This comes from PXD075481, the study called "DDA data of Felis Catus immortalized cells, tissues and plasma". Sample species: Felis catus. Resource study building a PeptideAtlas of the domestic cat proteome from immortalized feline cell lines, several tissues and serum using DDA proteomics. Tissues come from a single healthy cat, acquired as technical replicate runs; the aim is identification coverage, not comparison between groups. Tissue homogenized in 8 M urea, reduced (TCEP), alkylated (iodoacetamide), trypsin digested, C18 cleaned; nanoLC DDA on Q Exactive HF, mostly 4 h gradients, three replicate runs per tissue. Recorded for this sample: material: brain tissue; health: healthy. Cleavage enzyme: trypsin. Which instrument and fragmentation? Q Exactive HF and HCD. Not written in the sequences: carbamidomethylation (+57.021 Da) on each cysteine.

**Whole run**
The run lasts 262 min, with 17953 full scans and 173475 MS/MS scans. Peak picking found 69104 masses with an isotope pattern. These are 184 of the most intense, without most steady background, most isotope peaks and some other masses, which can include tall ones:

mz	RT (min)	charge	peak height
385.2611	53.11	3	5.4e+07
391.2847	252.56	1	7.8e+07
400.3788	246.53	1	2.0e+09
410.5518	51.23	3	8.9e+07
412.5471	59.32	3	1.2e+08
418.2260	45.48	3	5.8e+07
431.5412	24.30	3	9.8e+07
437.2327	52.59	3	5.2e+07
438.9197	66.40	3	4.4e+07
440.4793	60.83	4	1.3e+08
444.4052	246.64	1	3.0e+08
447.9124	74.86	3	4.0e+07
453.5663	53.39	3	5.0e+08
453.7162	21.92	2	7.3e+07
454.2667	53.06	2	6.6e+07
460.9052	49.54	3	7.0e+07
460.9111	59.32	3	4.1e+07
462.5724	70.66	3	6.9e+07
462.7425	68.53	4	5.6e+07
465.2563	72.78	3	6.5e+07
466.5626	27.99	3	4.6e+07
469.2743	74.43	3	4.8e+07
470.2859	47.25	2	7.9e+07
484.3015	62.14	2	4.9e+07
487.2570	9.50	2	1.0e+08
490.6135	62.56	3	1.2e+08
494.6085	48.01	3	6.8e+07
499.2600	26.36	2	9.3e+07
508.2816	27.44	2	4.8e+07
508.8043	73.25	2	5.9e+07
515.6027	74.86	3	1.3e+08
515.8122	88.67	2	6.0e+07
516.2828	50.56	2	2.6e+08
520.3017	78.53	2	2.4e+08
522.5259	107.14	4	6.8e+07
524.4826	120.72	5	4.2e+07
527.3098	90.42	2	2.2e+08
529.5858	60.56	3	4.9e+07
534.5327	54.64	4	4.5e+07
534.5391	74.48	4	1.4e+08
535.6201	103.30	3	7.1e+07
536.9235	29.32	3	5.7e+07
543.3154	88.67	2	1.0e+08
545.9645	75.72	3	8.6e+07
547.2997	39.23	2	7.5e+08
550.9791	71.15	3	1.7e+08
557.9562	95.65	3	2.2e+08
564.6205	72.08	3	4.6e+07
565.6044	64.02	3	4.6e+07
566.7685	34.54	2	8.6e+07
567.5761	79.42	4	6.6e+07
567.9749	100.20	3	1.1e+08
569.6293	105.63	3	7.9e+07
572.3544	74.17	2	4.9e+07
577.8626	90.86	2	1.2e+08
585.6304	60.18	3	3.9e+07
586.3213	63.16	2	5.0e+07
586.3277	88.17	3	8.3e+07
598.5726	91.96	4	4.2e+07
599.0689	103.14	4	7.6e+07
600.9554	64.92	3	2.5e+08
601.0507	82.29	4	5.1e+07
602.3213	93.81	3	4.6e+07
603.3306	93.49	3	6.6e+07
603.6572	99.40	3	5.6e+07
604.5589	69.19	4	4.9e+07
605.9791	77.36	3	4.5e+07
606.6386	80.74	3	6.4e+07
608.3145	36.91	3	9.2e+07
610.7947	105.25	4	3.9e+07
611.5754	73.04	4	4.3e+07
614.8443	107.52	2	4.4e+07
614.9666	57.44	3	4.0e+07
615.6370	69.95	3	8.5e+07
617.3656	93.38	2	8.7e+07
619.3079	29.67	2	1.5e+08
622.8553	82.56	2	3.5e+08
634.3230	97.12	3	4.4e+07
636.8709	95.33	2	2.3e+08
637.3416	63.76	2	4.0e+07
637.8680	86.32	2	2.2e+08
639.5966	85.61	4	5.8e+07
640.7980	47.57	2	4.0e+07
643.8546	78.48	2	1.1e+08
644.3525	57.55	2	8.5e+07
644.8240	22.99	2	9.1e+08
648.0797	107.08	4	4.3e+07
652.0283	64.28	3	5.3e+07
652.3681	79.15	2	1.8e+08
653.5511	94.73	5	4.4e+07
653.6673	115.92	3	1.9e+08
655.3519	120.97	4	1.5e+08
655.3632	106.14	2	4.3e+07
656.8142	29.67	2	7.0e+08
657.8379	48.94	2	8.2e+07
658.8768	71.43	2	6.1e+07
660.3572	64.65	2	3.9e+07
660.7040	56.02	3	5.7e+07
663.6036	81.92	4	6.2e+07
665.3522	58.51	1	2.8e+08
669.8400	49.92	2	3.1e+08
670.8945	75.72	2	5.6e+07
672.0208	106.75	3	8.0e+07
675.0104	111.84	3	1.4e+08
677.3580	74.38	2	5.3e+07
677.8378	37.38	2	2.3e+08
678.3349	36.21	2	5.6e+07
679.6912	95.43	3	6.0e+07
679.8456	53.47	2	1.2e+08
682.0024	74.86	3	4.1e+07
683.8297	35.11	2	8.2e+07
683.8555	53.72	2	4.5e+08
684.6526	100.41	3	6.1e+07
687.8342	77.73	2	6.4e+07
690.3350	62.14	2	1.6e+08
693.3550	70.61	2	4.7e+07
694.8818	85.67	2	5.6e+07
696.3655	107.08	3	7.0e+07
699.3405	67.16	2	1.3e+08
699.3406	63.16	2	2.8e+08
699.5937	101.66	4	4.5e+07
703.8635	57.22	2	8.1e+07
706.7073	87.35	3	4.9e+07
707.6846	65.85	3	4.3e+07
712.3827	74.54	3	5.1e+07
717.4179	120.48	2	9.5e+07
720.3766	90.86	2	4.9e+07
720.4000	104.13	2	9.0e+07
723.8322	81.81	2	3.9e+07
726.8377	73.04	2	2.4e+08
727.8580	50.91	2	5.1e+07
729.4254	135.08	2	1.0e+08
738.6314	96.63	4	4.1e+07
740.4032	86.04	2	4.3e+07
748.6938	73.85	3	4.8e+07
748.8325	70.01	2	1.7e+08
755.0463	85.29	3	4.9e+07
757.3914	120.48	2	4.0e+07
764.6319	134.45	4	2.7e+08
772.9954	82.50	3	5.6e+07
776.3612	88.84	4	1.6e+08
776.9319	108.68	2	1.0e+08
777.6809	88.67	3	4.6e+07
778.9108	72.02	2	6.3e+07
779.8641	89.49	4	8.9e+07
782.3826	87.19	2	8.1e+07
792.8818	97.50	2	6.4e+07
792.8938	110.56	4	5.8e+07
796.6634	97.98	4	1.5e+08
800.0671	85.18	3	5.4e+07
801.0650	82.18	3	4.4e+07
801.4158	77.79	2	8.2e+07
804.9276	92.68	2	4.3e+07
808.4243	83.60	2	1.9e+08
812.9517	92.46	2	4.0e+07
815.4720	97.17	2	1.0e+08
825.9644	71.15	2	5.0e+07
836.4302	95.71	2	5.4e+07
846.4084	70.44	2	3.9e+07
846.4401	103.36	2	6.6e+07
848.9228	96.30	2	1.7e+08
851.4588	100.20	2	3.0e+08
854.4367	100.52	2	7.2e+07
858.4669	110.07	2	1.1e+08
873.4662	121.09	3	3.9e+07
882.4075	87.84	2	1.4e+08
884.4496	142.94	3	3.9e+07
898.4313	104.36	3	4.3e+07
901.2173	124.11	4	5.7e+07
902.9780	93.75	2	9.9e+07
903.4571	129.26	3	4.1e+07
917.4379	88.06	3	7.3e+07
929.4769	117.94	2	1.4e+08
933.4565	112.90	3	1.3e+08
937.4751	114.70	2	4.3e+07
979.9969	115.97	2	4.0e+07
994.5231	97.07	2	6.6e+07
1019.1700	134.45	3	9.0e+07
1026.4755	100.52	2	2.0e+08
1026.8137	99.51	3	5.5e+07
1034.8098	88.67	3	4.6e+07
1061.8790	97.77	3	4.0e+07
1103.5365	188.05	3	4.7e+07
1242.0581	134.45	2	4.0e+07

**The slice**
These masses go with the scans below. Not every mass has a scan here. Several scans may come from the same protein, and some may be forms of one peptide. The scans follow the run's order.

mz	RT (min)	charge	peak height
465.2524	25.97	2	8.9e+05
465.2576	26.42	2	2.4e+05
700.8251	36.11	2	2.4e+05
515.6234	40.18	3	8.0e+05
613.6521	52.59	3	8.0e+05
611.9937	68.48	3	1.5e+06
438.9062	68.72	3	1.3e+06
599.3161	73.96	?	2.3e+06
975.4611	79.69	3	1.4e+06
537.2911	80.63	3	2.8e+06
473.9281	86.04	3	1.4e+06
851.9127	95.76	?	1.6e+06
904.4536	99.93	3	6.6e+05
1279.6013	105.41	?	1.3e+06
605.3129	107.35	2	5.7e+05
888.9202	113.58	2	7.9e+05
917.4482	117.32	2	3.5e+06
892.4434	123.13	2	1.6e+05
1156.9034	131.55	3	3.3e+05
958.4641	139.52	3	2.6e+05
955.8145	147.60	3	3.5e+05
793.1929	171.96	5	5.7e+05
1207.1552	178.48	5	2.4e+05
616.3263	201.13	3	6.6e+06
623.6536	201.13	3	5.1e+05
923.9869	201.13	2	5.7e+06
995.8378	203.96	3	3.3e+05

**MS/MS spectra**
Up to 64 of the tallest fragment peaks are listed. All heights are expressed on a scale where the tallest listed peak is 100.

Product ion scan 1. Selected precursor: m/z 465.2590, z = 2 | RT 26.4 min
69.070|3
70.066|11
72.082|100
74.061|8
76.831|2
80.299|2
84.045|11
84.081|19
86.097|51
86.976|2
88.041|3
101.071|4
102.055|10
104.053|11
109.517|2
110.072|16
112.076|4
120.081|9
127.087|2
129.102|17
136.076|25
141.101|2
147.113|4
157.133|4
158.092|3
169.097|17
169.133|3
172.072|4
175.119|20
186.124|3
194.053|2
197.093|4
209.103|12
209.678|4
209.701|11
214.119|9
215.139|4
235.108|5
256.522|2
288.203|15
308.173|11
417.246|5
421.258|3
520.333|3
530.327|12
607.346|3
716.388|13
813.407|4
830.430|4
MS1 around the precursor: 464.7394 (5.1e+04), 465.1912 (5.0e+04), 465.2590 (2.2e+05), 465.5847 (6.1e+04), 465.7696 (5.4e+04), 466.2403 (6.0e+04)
Fragment ions:
175.119 y1 +R
288.203 y2 +I
417.246 y3 +E
530.327 y4 +I
716.388 y6 +GE
830.430 y7 +N
214.119 b2 +VN
158.092 y1-NH3
813.407 y7-NH3
197.093 b2-NH3
186.124 a2
172.072 internal NG
72.082 imm(V)
84.045 imm(E-H2O)
86.097 imm(L/I)
102.055 imm(E)
Likeliest peptide: VNGEIEIR (almost certain, 99%)
Source protein: Synapsin III (SYN3, A0ABI7ZEI3)

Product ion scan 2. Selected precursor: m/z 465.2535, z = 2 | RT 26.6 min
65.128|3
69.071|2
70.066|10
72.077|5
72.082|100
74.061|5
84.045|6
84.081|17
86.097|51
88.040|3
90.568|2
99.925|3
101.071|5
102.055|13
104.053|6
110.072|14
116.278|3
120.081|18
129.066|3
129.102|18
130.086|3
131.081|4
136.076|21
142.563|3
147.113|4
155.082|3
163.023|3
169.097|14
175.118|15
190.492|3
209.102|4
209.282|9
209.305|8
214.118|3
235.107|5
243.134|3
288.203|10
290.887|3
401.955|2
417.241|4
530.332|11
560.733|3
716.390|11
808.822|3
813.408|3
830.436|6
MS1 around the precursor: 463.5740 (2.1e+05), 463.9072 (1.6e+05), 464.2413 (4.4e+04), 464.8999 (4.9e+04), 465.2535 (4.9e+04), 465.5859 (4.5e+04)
Same precursor as scan 1 and at about the same time. Recurring here: that scan's b2, y1, y2, y3, y4, y6 and y7.
Fragment ions:
175.118 y1 +R
288.203 y2 +I
417.241 y3 +E
530.332 y4 +I
716.390 y6 +GE
830.436 y7 +N
214.118 b2 +VN
813.408 y7-NH3
243.134 internal EI
72.082 imm(V)
84.045 imm(E-H2O)
86.097 imm(L/I)
102.055 imm(E)
Likeliest peptide: VNGEIEIR (almost certain, 99%)
Source protein: Synapsin III (SYN3, A0ABI7ZEI3)

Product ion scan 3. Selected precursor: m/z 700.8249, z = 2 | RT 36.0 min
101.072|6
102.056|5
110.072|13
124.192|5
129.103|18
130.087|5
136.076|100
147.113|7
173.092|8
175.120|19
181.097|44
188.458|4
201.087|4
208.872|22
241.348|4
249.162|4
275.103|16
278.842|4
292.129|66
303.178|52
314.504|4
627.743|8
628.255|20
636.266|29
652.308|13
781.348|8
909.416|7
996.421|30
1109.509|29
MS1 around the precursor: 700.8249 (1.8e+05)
Fragment ions:
175.120 y1 +R
303.178 y2 +Q
652.308 y5 +AYD
781.348 y6 +E
909.416 y7 +Q
1109.509 y9 +IS
292.129 b2 +YQ
275.103 b2-NH3
173.092 internal EA-CO
201.087 internal EA
101.072 imm(Q)
102.056 imm(E)
136.076 imm(Y)
Likeliest peptide: YQISQEAYDQR (almost certain, 99%)
Source protein: Tubulin folding cofactor B (TBCB, A0ABI7ZX21)

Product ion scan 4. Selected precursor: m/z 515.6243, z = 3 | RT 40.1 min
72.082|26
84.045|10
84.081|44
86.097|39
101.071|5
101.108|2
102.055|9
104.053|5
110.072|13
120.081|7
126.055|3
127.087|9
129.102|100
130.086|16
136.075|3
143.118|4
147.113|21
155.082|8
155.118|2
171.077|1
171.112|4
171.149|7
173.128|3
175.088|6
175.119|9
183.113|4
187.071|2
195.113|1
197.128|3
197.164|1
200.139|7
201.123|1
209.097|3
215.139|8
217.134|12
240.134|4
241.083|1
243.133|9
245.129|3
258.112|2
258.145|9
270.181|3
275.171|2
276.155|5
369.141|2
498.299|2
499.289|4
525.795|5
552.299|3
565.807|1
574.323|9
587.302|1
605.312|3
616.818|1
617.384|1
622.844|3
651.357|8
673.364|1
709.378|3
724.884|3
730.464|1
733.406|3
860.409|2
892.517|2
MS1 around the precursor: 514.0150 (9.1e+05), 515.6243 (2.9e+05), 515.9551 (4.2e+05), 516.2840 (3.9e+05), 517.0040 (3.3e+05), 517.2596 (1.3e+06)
Fragment ions:
147.113 y1 +K
276.155 y2 +E
605.312 y5 +ETV
733.406 y6 +K
552.299 y9++ +EQL
616.818 y10++ +E
673.364 y11++ +L
200.139 b2 +AK
129.102 y1-H2O
130.086 y1-NH3
258.145 y2-H2O
587.302 y5-H2O
183.113 b2-NH3
499.289 internal EQLK
72.082 imm(V)
84.045 imm(E-H2O)
84.081 imm(K-NH3)
86.097 imm(L/I)
101.071 imm(Q)
101.108 imm(K)
102.055 imm(E)
Likeliest peptide: AKLEEQLKETVEK (almost certain, 99%)
Source protein: GrpE protein homolog (GRPEL1, A0ABI7ZW97)

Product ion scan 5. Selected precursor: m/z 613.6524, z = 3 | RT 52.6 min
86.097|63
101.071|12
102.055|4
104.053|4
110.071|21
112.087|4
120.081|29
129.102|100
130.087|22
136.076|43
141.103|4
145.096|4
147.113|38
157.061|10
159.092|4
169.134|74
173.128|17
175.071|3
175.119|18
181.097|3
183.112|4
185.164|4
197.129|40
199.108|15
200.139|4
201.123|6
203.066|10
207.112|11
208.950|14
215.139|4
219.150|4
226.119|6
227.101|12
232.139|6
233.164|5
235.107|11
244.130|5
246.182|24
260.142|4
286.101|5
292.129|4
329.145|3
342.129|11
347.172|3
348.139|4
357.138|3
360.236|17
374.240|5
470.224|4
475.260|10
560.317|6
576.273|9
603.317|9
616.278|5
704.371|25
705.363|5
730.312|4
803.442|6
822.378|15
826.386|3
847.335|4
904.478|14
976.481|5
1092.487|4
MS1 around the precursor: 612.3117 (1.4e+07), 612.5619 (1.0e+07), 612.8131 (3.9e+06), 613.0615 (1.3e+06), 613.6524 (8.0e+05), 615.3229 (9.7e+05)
Fragment ions:
147.113 y1 +K
360.236 y3 +GR
475.260 y4 +D
603.317 y5 +Q
704.371 y6 +T
803.442 y7 +V
904.478 y8 +T
260.142 b2 +KM
347.172 b3 +S
822.378 b7
129.102 y1-H2O
130.087 y1-NH3
329.145 internal VND
86.097 imm(L/I)
101.071 imm(Q)
104.053 imm(M)
112.087 imm(R-NH3)
120.081 imm(F)
Likeliest peptide: KMSFVNDLTVTQDGRK (almost certain, 99%)
Source protein: Adipocyte plasma membrane-associated protein (APMAP, A0ABI7VY13)

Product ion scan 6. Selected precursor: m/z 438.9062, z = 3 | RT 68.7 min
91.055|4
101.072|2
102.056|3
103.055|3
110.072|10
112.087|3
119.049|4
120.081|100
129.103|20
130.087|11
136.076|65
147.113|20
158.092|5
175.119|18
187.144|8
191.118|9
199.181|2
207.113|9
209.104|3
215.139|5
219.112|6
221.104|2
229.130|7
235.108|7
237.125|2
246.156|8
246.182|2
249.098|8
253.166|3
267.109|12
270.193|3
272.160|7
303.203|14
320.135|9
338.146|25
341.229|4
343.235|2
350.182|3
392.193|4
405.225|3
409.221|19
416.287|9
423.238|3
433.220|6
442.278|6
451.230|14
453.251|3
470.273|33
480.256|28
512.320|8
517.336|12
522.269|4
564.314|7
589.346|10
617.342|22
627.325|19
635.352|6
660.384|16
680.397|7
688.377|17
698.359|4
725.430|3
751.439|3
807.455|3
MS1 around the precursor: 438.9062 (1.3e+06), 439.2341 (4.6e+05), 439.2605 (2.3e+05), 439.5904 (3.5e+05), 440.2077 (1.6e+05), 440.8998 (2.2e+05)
Fragment ions:
175.119 y1 +R
246.156 y2 +A
409.221 y3 +Y
480.256 y4 +A
627.325 y5 +F
698.359 y6 +A
270.193 b2 +RI
341.229 b3 +A
470.273 b4 +E
617.342 b5 +F
688.377 b6 +A
158.092 y1-NH3
229.130 y2-NH3
392.193 y3-NH3
253.166 b2-NH3
442.278 a4
589.346 a5
660.384 a6
191.118 internal FA-CO
207.113 internal AY-CO
219.112 internal FA
235.108 internal AY
102.056 imm(E)
112.087 imm(R-NH3)
120.081 imm(F)
136.076 imm(Y)
Likeliest peptide: RIAEFAFAYAR (almost certain, 99%)
Source protein: Isocitrate dehydrogenase [NAD] subunit, mitochondrial (IDH3A, A0ABI7Z4Z4)

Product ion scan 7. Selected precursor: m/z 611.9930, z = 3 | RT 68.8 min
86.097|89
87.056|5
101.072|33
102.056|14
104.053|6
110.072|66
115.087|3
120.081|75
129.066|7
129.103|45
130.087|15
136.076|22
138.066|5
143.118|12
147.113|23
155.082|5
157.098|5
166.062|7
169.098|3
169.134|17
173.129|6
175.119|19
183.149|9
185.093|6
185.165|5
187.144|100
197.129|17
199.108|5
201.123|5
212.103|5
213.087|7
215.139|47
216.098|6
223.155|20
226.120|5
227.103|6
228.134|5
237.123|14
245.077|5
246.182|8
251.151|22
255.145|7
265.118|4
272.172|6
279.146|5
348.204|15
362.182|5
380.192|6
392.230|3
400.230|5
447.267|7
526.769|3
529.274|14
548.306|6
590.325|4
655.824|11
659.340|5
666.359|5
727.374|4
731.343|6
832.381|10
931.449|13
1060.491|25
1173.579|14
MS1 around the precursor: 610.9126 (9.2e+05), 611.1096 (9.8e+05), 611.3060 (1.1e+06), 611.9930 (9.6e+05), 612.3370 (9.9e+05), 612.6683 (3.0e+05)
Fragment ions:
175.119 y1 +R
272.172 y2 +P
400.230 y3 +Q
529.274 y4 +E
832.381 y7 +TSD
931.449 y8 +V
1060.491 y9 +E
1173.579 y10 +I
655.824 y11++ +H
215.139 b2 +TL
255.145 y2-NH3
197.129 b2-H2O
187.144 a2
173.129 internal VT-CO
201.123 internal VT
223.155 internal IH-CO
226.120 internal QP
245.077 internal DE
251.151 internal IH
348.204 internal PIH
362.182 internal HIE-H2O
380.192 internal HIE
86.097 imm(L/I)
101.072 imm(Q)
102.056 imm(E)
110.072 imm(H)
Likeliest peptide: TLVPIHIEVTSDEQPR (almost certain, 99%)
Source protein: Sorbin and SH3 domain containing 2 (SORBS2, A0ABI7X4B2)

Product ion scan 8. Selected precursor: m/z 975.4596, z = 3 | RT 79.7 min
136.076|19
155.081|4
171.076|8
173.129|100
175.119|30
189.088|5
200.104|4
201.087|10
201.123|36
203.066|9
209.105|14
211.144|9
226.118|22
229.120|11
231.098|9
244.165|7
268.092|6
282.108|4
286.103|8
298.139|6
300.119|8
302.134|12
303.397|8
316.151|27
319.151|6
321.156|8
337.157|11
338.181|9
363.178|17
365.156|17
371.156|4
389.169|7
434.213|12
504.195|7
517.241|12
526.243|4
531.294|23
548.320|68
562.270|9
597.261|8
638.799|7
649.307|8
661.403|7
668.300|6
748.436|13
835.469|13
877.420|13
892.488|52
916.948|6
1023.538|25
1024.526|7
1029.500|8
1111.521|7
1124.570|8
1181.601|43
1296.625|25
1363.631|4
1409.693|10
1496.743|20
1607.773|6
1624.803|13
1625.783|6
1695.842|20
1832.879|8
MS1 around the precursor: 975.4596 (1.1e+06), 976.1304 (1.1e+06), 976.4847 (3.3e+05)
Fragment ions:
175.119 y1 +R
338.181 y2 +Y
548.320 y4 +PL
661.403 y5 +I
748.436 y6 +S
835.469 y7 +S
892.488 y8 +G
1023.538 y9 +M
1124.570 y10 +T
1181.601 y11 +G
1296.625 y12 +D
1409.693 y13 +L
1496.743 y14 +S
1624.803 y15 +Q
1695.842 y16 +A
1832.879 y17 +H
916.948 y17++
1029.500 y19++ +PQ
201.123 b2 +SL
316.151 b3 +D
321.156 y2-NH3
531.294 y4-NH3
1607.773 y15-NH3
298.139 b3-H2O
173.129 a2
171.076 internal ST-H2O
189.088 internal ST
200.104 internal AQ
201.087 internal EA
203.066 internal DS
209.105 internal HA
211.144 internal IP
226.118 internal PQ
229.120 internal LD
231.098 internal TE
302.134 internal TEA
363.178 internal PQH
389.169 internal STEA
434.213 internal PQHA
526.243 internal YPQH
562.270 internal PQHAQ
649.307 internal PQHAQS
136.076 imm(Y)
Likeliest peptide: SLDSTEAYPQHAQSLDGTMGSSIPLYR (almost certain, 99%)
Source protein: Sorbin and SH3 domain containing 2 (SORBS2, A0ABI7X4B2)

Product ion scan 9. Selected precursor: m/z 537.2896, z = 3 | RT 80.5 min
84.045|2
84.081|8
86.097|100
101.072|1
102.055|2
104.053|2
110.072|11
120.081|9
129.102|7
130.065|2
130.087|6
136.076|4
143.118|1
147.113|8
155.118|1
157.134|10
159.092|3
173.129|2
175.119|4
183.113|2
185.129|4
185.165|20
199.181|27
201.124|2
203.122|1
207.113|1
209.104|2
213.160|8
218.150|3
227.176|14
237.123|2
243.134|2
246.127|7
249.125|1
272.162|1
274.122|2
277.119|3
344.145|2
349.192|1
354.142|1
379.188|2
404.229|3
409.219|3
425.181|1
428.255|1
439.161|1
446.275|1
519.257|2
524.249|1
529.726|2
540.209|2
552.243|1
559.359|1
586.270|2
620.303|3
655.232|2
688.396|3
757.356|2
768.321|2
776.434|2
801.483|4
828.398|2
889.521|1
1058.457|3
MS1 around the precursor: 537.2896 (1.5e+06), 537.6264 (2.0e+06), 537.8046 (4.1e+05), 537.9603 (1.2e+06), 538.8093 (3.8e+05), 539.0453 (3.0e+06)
Fragment ions:
147.113 y1 +K
218.150 y2 +A
404.229 y3 +W
519.257 y4 +D
620.303 y5 +T
757.356 y6 +H
379.188 y6++
828.398 y7 +A
1058.457 y9 +DD
529.726 y9++
586.270 y10++ +I
227.176 b2 +IL
129.102 y1-H2O
130.087 y1-NH3
201.124 y2-NH3
199.181 a2
185.165 internal LV-CO
209.104 internal AH
213.160 internal LV
344.145 internal IDD
354.142 internal HTD
425.181 internal DAHT
439.161 internal DDAH
84.081 imm(K-NH3)
86.097 imm(L/I)
110.072 imm(H)
159.092 imm(W)
Likeliest peptide: ILLVIDDAHTDWAK (almost certain, 99%)
Source protein: Synapsin III (SYN3, A0ABI7ZEI3)
Another precursor seems to contribute: CLIEILASR, charge 2, m/z 537.80; its peaks: y1 175.119, b2 274.122, y4 446.275, y5 559.359, y6 688.396, y7 801.483

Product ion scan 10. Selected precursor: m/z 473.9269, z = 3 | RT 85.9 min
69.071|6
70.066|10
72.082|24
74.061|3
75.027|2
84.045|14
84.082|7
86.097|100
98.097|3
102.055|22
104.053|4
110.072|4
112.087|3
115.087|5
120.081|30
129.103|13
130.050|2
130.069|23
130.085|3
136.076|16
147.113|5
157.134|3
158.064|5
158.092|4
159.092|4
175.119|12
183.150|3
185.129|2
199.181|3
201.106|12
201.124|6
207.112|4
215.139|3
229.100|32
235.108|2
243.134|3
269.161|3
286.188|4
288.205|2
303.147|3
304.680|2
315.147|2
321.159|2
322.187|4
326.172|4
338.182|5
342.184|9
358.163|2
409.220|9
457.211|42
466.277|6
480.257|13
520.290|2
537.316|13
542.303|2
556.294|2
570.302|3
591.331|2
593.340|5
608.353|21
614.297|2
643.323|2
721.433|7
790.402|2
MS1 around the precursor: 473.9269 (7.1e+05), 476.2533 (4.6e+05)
Fragment ions:
175.119 y1 +R
338.182 y2 +Y
409.220 y3 +A
537.316 y4 +K
269.161 y4++
608.353 y5 +A
304.680 y5++
721.433 y6 +I
158.092 y1-NH3
321.159 y2-NH3
520.290 y4-NH3
591.331 y5-NH3
102.055 a1
157.134 internal IA-CO
185.129 internal IA
207.112 internal AY-CO
215.139 internal TI
235.108 internal AY
570.302 internal PNRTT
70.066 imm(P)
74.061 imm(T)
84.045 imm(E-H2O)
84.082 imm(K-NH3)
86.097 imm(L/I)
112.087 imm(R-NH3)
136.076 imm(Y)
Likeliest peptide: EPNRTTIAKAYR (almost certain, 99%)
Source protein: C2H2-type domain-containing protein (ZNF362, A0ABI8AK11)

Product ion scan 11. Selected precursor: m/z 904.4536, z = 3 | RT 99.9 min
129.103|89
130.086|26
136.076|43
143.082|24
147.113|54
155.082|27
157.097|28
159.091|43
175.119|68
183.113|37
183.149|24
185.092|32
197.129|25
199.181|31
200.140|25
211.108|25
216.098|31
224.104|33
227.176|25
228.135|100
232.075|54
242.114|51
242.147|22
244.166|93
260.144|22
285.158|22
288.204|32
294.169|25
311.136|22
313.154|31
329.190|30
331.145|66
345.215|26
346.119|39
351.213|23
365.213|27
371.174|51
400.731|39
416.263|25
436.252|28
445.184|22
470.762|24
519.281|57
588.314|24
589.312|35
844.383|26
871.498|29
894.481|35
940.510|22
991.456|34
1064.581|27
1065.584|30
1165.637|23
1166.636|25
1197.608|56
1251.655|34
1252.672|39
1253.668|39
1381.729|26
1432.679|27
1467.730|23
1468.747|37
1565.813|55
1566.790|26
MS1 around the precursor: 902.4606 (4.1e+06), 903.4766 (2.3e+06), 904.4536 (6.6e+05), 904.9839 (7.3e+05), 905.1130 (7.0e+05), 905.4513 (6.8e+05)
Fragment ions:
147.113 y1 +K
844.383 y8
991.456 y9 +F
1432.679 y14
294.169 b2 +RH
519.281 b4 +PQ
260.144 b4++
365.213 b6++ +PL
400.731 b7++ +A
871.498 b8 +A
436.252 b8++
129.103 y1-H2O
130.086 y1-NH3
940.510 b9-H2O
470.762 b9-H2O++
Likeliest peptide: RHPQPLAASFSSPGSSLFSSFSSAMK (highly likely, 90%)
Source protein: Synapsin III (SYN3, A0ABI7ZEI3)

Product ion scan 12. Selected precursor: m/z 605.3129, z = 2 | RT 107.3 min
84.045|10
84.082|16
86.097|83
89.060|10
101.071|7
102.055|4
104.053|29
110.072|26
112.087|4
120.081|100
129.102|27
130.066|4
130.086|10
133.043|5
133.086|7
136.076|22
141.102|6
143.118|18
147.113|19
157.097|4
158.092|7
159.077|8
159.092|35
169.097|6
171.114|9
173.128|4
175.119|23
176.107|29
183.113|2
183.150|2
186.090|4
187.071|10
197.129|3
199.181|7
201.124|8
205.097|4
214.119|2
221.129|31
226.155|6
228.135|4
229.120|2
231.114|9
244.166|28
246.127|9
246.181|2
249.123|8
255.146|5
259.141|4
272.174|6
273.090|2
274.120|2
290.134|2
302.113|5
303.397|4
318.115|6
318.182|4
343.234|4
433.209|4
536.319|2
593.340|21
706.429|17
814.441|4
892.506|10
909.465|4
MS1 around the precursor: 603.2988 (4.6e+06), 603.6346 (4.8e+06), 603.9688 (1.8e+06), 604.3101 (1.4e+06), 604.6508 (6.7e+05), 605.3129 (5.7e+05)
Fragment ions:
175.119 y1 +R
536.319 y4 +FIT
593.340 y5 +G
706.429 y6 +I
892.506 y7 +W
187.071 b2 +DA
318.115 b3 +M
158.092 y1-NH3
259.141 y2-NH3
159.077 a2
143.118 internal IG-CO
171.114 internal IG
205.097 internal GF
318.182 internal IGF
86.097 imm(L/I)
104.053 imm(M)
112.087 imm(R-NH3)
120.081 imm(F)
159.092 imm(W)
Likeliest peptide: DAMWIGFITR (almost certain, 99%)
Source protein: Acid ceramidase (ASAH1, A0ABI7WUS1)

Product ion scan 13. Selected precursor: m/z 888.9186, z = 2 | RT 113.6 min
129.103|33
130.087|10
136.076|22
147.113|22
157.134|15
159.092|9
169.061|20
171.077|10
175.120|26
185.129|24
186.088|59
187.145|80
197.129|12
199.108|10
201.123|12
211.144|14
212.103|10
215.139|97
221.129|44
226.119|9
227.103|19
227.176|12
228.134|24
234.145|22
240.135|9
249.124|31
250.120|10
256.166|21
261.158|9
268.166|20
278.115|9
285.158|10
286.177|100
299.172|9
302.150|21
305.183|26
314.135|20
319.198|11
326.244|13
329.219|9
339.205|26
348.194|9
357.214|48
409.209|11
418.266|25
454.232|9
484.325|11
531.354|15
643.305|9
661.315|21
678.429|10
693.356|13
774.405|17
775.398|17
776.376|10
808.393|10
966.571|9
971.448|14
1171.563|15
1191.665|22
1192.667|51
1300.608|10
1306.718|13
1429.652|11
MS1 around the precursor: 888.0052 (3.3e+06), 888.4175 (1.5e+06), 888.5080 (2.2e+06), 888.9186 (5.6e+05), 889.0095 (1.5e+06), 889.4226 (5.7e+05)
Fragment ions:
175.120 y1 +R
693.356 y5
808.393 y6 +D
971.448 y7 +Y
1171.563 y9 +SI
1300.608 y10 +E
1429.652 y11 +E
249.124 b2 +TF
348.194 b3 +V
221.129 a2
136.076 imm(Y)
Likeliest peptide: TFVEESIYDEFLER (almost certain, 99%)
Source protein: Aldehyde dehydrogenase domain-containing protein (ALDH1B1, A0ABI7WQ65)

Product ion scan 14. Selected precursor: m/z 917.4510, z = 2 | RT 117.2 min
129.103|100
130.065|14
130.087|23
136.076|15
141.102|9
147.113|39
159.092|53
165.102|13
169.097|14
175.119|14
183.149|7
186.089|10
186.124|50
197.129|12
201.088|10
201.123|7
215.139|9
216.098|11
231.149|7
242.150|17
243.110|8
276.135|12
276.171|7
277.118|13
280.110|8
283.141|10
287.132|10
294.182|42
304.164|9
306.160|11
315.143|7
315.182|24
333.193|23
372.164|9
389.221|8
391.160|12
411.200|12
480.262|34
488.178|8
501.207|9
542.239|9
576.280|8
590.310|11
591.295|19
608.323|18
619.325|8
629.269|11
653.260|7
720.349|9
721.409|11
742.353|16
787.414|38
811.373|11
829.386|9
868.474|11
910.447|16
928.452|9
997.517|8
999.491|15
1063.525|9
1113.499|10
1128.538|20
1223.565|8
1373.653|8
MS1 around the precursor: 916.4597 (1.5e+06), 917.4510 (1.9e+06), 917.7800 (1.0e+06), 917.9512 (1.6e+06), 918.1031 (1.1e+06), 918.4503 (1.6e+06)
Fragment ions:
147.113 y1 +K
294.182 y2 +F
480.262 y3 +W
608.323 y4 +Q
721.409 y5 +I
868.474 y6 +F
997.517 y7 +E
1373.653 y10 +DNF
186.124 b2 +GK
333.193 b3 +F
576.280 b5 +QD
1113.499 b9
129.103 y1-H2O
130.087 y1-NH3
276.171 y2-H2O
590.310 y4-H2O
591.295 y4-NH3
742.353 y11-H2O++
169.097 b2-NH3
315.182 b3-H2O
242.150 internal IQ
276.135 internal FQ
277.118 internal FE
389.221 internal FIQ
391.160 internal FQD
159.092 imm(W)
Likeliest peptide: GKFQDNFEFIQWFK (almost certain, 99%)
Source protein: Calponin-homology (CH) domain-containing protein (MAPRE3, A0ABI7XG98)
Another precursor seems to contribute: AYHEQLSVAEITNACFEPANQMVK, charge 3, m/z 917.44; its peaks: b4 501.207, y5 619.325, b5 629.269, y7 787.414, b7 829.386, b8 928.452, b9 999.491, y9 1063.525, b10 1128.538, y10 1223.565

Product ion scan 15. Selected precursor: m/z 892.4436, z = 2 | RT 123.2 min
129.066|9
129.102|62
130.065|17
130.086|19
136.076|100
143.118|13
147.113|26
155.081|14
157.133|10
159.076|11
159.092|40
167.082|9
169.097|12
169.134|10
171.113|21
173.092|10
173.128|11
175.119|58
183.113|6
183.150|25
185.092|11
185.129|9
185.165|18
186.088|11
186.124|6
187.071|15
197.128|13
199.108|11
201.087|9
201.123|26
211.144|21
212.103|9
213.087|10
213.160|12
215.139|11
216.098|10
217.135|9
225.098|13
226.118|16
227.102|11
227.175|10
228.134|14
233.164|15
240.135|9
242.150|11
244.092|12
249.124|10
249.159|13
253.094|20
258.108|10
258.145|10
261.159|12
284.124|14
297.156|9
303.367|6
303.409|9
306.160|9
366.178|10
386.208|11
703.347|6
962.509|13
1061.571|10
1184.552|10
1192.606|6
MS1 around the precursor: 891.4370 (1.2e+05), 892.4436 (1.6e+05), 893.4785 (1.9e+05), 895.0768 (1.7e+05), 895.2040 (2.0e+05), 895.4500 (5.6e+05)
Fragment ions:
175.119 y1 +R
962.509 y8
1061.571 y9 +V
1192.606 y10 +M
306.160 a2
159.092 imm(W)
Likeliest peptide: WFEEMVTTTLELER (more likely than not, 75%)
Source protein: Growth arrest specific 7 (GAS7, A0ABI8A745), if the peptide is right

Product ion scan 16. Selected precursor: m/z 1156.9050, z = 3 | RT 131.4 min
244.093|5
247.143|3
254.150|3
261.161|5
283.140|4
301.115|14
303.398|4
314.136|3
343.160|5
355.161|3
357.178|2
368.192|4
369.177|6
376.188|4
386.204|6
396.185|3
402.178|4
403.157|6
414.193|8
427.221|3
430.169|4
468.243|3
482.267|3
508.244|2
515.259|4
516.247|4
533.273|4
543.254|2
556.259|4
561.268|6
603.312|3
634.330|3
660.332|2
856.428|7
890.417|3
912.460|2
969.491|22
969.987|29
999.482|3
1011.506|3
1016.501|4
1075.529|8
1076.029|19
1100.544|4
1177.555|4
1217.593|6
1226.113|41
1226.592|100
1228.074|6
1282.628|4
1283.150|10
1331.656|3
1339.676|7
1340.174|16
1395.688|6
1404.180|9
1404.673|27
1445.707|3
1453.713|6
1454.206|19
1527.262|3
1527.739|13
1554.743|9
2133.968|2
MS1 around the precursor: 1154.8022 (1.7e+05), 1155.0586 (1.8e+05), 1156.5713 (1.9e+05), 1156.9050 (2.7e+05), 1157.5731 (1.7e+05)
Fragment ions:
634.330 y6
1554.743 y15
912.460 y17++ +IR
969.491 y18++ +N
1075.529 y20++ +PD
1177.555 y22++ +GF
1226.113 y23++ +P
1282.628 y24++ +L
1339.676 y25++ +N
1404.180 y26++ +E
1453.713 y27++ +V
1527.262 y28++ +F
301.115 b4
414.193 b5 +L
561.268 b6 +F
660.332 b7 +V
1016.501 b10 +ENL
1445.707 b28++
533.273 y9-NH3++
1217.593 y23-NH3++
1395.688 y26-NH3++
396.185 b5-H2O
543.254 b6-H2O
999.482 b10-NH3
386.204 a5
244.093 internal GAD
343.160 internal VEN
357.178 internal ENL
376.188 internal DLF
969.987 y18++ iso1
1076.029 y20++ iso1
1340.174 y25++ iso1
1404.673 y26++ iso1
1454.206 y27++ iso1
Likeliest peptide: GGADLFVENLPGFPDNIRPSSSGGYWVGMGTIR as its M+2 isotope (about even, 45%); GGADLFVENLPGFPDN(+0.98)IRPSSSGGYWVGMGTIR as its M+1 isotope (less likely, 35%); GGADLFVEN(+0.98)LPGFPDNIRPSSSGGYWVGMGTIR as its M+1 isotope (less likely, 5%)
Source protein: Adipocyte plasma membrane-associated protein (APMAP, A0ABI7VY13)

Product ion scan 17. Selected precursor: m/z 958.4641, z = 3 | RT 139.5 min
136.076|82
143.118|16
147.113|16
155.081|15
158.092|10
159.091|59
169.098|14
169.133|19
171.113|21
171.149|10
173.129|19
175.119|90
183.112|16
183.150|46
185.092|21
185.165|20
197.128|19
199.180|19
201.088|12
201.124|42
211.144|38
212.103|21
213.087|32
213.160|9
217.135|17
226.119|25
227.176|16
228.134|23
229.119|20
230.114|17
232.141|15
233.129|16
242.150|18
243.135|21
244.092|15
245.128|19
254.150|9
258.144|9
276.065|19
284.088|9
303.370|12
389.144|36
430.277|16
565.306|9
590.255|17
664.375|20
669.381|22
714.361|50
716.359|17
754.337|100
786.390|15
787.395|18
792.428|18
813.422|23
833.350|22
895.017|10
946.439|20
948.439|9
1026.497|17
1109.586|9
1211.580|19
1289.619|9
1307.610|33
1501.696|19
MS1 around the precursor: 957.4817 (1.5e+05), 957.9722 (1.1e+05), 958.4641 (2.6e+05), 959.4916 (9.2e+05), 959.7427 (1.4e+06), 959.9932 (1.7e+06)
Fragment ions:
175.119 y1 +R
232.141 y2 +G
754.337 y6
1307.610 y11
1211.580 y20++
565.306 b6
664.375 b7 +V
792.428 b8 +Q
158.092 y1-NH3
1289.619 y11-H2O
228.134 internal GGL
258.144 internal GLS
136.076 imm(Y)
Likeliest peptide: HGGLSLVQTTDFFYPLVEDPYMMGR (highly likely, 90%)
Source protein: selenide, water dikinase (SEPHS2, A0ABI8A8V6)

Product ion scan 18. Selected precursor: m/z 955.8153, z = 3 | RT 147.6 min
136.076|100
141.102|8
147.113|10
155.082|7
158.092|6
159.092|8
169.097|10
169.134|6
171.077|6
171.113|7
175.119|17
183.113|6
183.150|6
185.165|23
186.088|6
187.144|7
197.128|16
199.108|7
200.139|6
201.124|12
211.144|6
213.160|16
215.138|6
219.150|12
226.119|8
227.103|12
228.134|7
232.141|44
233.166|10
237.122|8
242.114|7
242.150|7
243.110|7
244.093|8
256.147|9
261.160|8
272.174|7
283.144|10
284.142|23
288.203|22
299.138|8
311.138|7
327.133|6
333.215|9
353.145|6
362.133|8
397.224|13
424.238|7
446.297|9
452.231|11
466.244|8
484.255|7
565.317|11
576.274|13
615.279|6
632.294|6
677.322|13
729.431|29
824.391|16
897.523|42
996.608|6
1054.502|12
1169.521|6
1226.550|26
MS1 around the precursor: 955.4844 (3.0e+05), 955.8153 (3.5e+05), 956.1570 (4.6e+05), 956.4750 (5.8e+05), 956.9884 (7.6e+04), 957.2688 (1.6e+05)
Fragment ions:
175.119 y1 +R
232.141 y2 +G
576.274 y6
677.322 y7 +T
824.391 y8 +F
1054.502 y10 +VM
1169.521 y11 +D
1226.550 y12 +G
261.160 b2 +LF
158.092 y1-NH3
615.279 b5-NH3
233.166 a2
244.093 internal ADG
Likeliest peptide: LFENQLIGPESIANIGDVMFTGTADGR (highly likely, 90%)
Source protein: Adipocyte plasma membrane-associated protein (APMAP, A0ABI7VY13)
Another precursor seems to contribute: IVTSASTDLQDYTYYFVPAPWLSVK, charge 3, m/z 955.48; its peaks: y1 147.113, b2 213.160, y3 333.215, y4 446.297, y6 729.431, y8 897.523

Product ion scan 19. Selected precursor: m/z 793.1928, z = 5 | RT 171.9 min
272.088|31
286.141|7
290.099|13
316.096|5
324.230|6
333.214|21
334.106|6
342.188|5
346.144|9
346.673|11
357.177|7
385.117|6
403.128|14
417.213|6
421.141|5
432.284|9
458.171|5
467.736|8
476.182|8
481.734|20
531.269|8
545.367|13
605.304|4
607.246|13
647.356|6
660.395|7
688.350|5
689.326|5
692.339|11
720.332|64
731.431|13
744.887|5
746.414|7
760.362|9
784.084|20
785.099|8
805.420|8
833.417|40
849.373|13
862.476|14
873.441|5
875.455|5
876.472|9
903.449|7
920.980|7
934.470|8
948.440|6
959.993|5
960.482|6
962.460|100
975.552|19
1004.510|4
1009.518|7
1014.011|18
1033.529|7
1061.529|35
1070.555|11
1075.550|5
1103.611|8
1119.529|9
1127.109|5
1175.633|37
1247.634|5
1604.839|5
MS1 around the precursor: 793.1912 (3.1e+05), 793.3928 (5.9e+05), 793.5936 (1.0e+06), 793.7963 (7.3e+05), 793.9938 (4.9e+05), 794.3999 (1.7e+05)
Fragment ions:
333.214 y3 +VSK
432.284 y4 +V
545.367 y5 +L
660.395 y6 +D
731.431 y7 +A
862.476 y8 +M
975.552 y9 +L
1103.611 y10 +Q
920.980 y16++
1014.011 y18++ +GE
1070.555 y19++ +I
1175.633 y21++ +PL
784.084 y21+++
607.246 b5
720.332 b6 +I
833.417 b7 +I
417.213 b7++
962.460 b8 +E
481.734 b8++
1061.529 b9 +V
531.269 b9++
692.339 a6
805.420 a7
934.470 a8
1033.529 a9
272.088 internal DSS-H2O
290.099 internal DSS
316.096 internal MDS-H2O
324.230 internal PLI
334.106 internal MDS
342.188 internal MPL
346.144 internal VMD
421.141 internal MDSS
647.356 internal PLIGEH
Likeliest peptide: DGRDYIIEVMDSSMPLIGEHVEEDKQLMADLVVSK (almost certain, 99%)
Source protein: Synapsin III (SYN3, A0ABI7ZEI3)

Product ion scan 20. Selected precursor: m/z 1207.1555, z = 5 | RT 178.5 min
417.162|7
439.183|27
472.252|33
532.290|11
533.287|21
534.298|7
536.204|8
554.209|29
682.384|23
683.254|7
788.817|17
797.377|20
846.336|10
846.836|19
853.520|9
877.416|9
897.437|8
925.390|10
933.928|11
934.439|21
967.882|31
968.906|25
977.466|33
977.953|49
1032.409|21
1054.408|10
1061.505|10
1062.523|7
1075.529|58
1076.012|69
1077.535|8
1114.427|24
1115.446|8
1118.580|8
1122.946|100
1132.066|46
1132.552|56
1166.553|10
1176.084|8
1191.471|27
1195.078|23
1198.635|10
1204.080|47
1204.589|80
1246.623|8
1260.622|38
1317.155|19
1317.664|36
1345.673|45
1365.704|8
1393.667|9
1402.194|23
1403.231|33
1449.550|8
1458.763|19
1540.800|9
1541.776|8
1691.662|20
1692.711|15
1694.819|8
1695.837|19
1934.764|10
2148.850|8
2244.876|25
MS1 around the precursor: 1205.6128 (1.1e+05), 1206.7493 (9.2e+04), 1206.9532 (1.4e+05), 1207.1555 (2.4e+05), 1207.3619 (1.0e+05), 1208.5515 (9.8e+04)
Fragment ions: -
Likeliest peptide: unidentified

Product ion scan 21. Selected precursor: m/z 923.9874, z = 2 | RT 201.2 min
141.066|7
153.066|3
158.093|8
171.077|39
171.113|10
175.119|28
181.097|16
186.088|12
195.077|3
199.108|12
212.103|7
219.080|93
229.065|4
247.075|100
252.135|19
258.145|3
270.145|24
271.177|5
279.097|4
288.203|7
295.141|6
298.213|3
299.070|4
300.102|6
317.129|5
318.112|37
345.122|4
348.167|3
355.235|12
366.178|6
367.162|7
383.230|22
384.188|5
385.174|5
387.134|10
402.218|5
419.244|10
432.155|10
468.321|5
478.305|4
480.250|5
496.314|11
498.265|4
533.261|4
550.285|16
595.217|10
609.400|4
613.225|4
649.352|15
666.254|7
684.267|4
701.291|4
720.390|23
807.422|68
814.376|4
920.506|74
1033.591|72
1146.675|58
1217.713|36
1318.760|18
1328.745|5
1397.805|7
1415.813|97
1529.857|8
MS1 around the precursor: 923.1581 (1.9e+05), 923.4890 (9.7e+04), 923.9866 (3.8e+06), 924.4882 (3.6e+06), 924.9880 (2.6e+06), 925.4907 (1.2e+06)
Fragment ions:
175.119 y1 +R
288.203 y2 +L
419.244 y3 +M
550.285 y4 +M
649.352 y5 +V
720.390 y6 +A
807.422 y7 +S
920.506 y8 +L
1033.591 y9 +L
1146.675 y10 +L
1217.713 y11 +A
1318.760 y12 +T
1415.813 y13 +P
1529.857 y14 +N
247.075 b2 +DM
318.112 b3 +A
432.155 b4 +N
701.291 b7 +PTA
814.376 b8 +L
158.093 y1-NH3
271.177 y2-NH3
402.218 y3-NH3
533.261 y4-NH3
1397.805 y13-H2O
229.065 b2-H2O
300.102 b3-H2O
613.225 b6-NH3
684.267 b7-NH3
219.080 a2
171.113 internal AV
181.097 internal PT-H2O
186.088 internal AN
199.108 internal PT
212.103 internal NP
252.135 internal PTA-H2O
258.145 internal SAV
270.145 internal PTA
298.213 internal ALL
317.129 internal MAN
383.230 internal PTAL
384.188 internal ANPT
496.314 internal PTALL
609.400 internal PTALLL
Likeliest peptide: DMANPTALLLSAVMMLR (almost certain, 99%)
Source protein: Isocitrate dehydrogenase [NAD] subunit, mitochondrial (IDH3A, A0ABI7Z4Z4)

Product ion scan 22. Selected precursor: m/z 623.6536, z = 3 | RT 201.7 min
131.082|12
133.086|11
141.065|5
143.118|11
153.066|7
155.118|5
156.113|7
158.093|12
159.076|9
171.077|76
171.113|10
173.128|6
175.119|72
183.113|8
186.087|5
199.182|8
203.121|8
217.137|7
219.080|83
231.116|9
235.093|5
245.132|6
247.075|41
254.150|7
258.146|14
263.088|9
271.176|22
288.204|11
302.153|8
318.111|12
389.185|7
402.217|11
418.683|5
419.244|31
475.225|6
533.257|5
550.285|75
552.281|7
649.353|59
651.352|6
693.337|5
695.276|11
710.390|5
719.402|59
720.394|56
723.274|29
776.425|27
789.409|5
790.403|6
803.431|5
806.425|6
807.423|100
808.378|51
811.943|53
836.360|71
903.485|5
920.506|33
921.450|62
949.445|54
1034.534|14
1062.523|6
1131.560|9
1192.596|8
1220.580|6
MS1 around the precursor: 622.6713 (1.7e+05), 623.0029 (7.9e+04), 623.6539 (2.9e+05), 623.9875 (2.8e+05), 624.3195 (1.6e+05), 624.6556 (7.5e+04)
Fragment ions: -
Likeliest peptide: no peptide assigned

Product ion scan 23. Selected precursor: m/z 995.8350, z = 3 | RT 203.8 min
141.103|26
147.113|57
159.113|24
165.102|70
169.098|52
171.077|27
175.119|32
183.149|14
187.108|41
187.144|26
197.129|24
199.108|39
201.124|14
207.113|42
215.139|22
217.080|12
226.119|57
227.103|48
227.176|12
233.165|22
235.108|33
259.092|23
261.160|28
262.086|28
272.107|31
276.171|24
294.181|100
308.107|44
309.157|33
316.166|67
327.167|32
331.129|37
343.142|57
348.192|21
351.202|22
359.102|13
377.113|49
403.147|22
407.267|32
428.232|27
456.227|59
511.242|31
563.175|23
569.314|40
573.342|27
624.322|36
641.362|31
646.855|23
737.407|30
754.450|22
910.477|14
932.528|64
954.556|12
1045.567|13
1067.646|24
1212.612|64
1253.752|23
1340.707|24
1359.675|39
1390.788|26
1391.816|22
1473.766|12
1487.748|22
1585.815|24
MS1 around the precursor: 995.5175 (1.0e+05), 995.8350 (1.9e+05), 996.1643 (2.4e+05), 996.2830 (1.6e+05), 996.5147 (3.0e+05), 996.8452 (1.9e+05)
Fragment ions:
147.113 y1 +K
294.181 y2 +F
407.267 y3 +L
641.362 y5 +SF
754.450 y6 +L
954.556 y8 +SL
1067.646 y9 +L
1253.752 y11 +SV
1390.788 y12 +H
932.528 y16++
1045.567 y18++ +PE
187.108 b2 +VS
276.171 y2-H2O
169.098 b2-H2O
316.166 b3-H2O
159.113 a2
309.157 internal PQT-H2O
327.167 internal PQT
348.192 internal LSF
359.102 internal CTD-H2O
377.113 internal CTD
403.147 internal TDAD
Likeliest peptide: VSFCTDADPEPQTFHSVLSLLSFLFK (highly likely, 90%)
Source protein: Inositol-3-phosphate synthase 1 (ISYNA1, A0ABI8ANK3)

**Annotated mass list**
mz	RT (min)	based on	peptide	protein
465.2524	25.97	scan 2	VNGEIEIR	SYN3
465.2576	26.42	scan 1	VNGEIEIR	SYN3
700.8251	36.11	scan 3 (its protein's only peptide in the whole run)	YQISQEAYDQR	TBCB (rests on one peptide)
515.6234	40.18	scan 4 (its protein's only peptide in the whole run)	AKLEEQLKETVEK	GRPEL1 (rests on one peptide)
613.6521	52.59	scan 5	KMSFVNDLTVTQDGRK	APMAP
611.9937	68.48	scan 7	TLVPIHIEVTSDEQPR	SORBS2
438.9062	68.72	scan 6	RIAEFAFAYAR	IDH3A
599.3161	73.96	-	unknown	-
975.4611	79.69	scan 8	SLDSTEAYPQHAQSLDGTMGSSIPLYR	SORBS2
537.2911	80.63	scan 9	ILLVIDDAHTDWAK	SYN3
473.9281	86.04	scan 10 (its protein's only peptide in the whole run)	EPNRTTIAKAYR	ZNF362 (rests on one peptide)
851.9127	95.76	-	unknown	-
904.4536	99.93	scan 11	RHPQPLAASFSSPGSSLFSSFSSAMK	SYN3
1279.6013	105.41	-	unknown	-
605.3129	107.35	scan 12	DAMWIGFITR	ASAH1
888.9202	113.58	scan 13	TFVEESIYDEFLER	ALDH1B1
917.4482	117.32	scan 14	GKFQDNFEFIQWFK	MAPRE3
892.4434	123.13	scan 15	WFEEMVTTTLELER (uncertain)	GAS7, if the peptide is right
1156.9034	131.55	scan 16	GGADLFVENLPGFPDNIRPSSSGGYWVGMGTIR as its M+2 isotope (uncertain)	APMAP
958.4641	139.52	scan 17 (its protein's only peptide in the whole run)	HGGLSLVQTTDFFYPLVEDPYMMGR	SEPHS2 (rests on one peptide)
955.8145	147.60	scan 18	LFENQLIGPESIANIGDVMFTGTADGR	APMAP
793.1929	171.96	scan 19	DGRDYIIEVMDSSMPLIGEHVEEDKQLMADLVVSK	SYN3
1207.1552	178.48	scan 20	unknown	-
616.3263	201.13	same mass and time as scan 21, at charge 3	DMANPTALLLSAVMMLR	IDH3A
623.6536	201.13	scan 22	unknown	-
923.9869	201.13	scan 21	DMANPTALLLSAVMMLR	IDH3A
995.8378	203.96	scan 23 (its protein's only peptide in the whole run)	VSFCTDADPEPQTFHSVLSLLSFLFK	ISYNA1 (rests on one peptide)

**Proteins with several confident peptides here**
- Scans 1, 2, 9, 11 and 19: 4 peptides of Synapsin III (SYN3, A0ABI7ZEI3). These scans cover residues 43-68, 93-106, 113-120 and 358-392 of its 580 residues.
- Scans 5, 16 and 18: 3 peptides of Adipocyte plasma membrane-associated protein (APMAP, A0ABI7VY13). These scans cover residues 165-191, 267-282 and 363-395 of its 487 residues.
- Scans 6 and 21: 2 peptides of Isocitrate dehydrogenase [NAD] subunit, mitochondrial (IDH3A, A0ABI7Z4Z4). These scans cover residues 170-180 and 292-308 of its 358 residues.
- Scans 7 and 8: 2 peptides of Sorbin and SH3 domain containing 2 (SORBS2, A0ABI7X4B2). These scans cover residues 333-359 and 976-991 of its 1504 residues.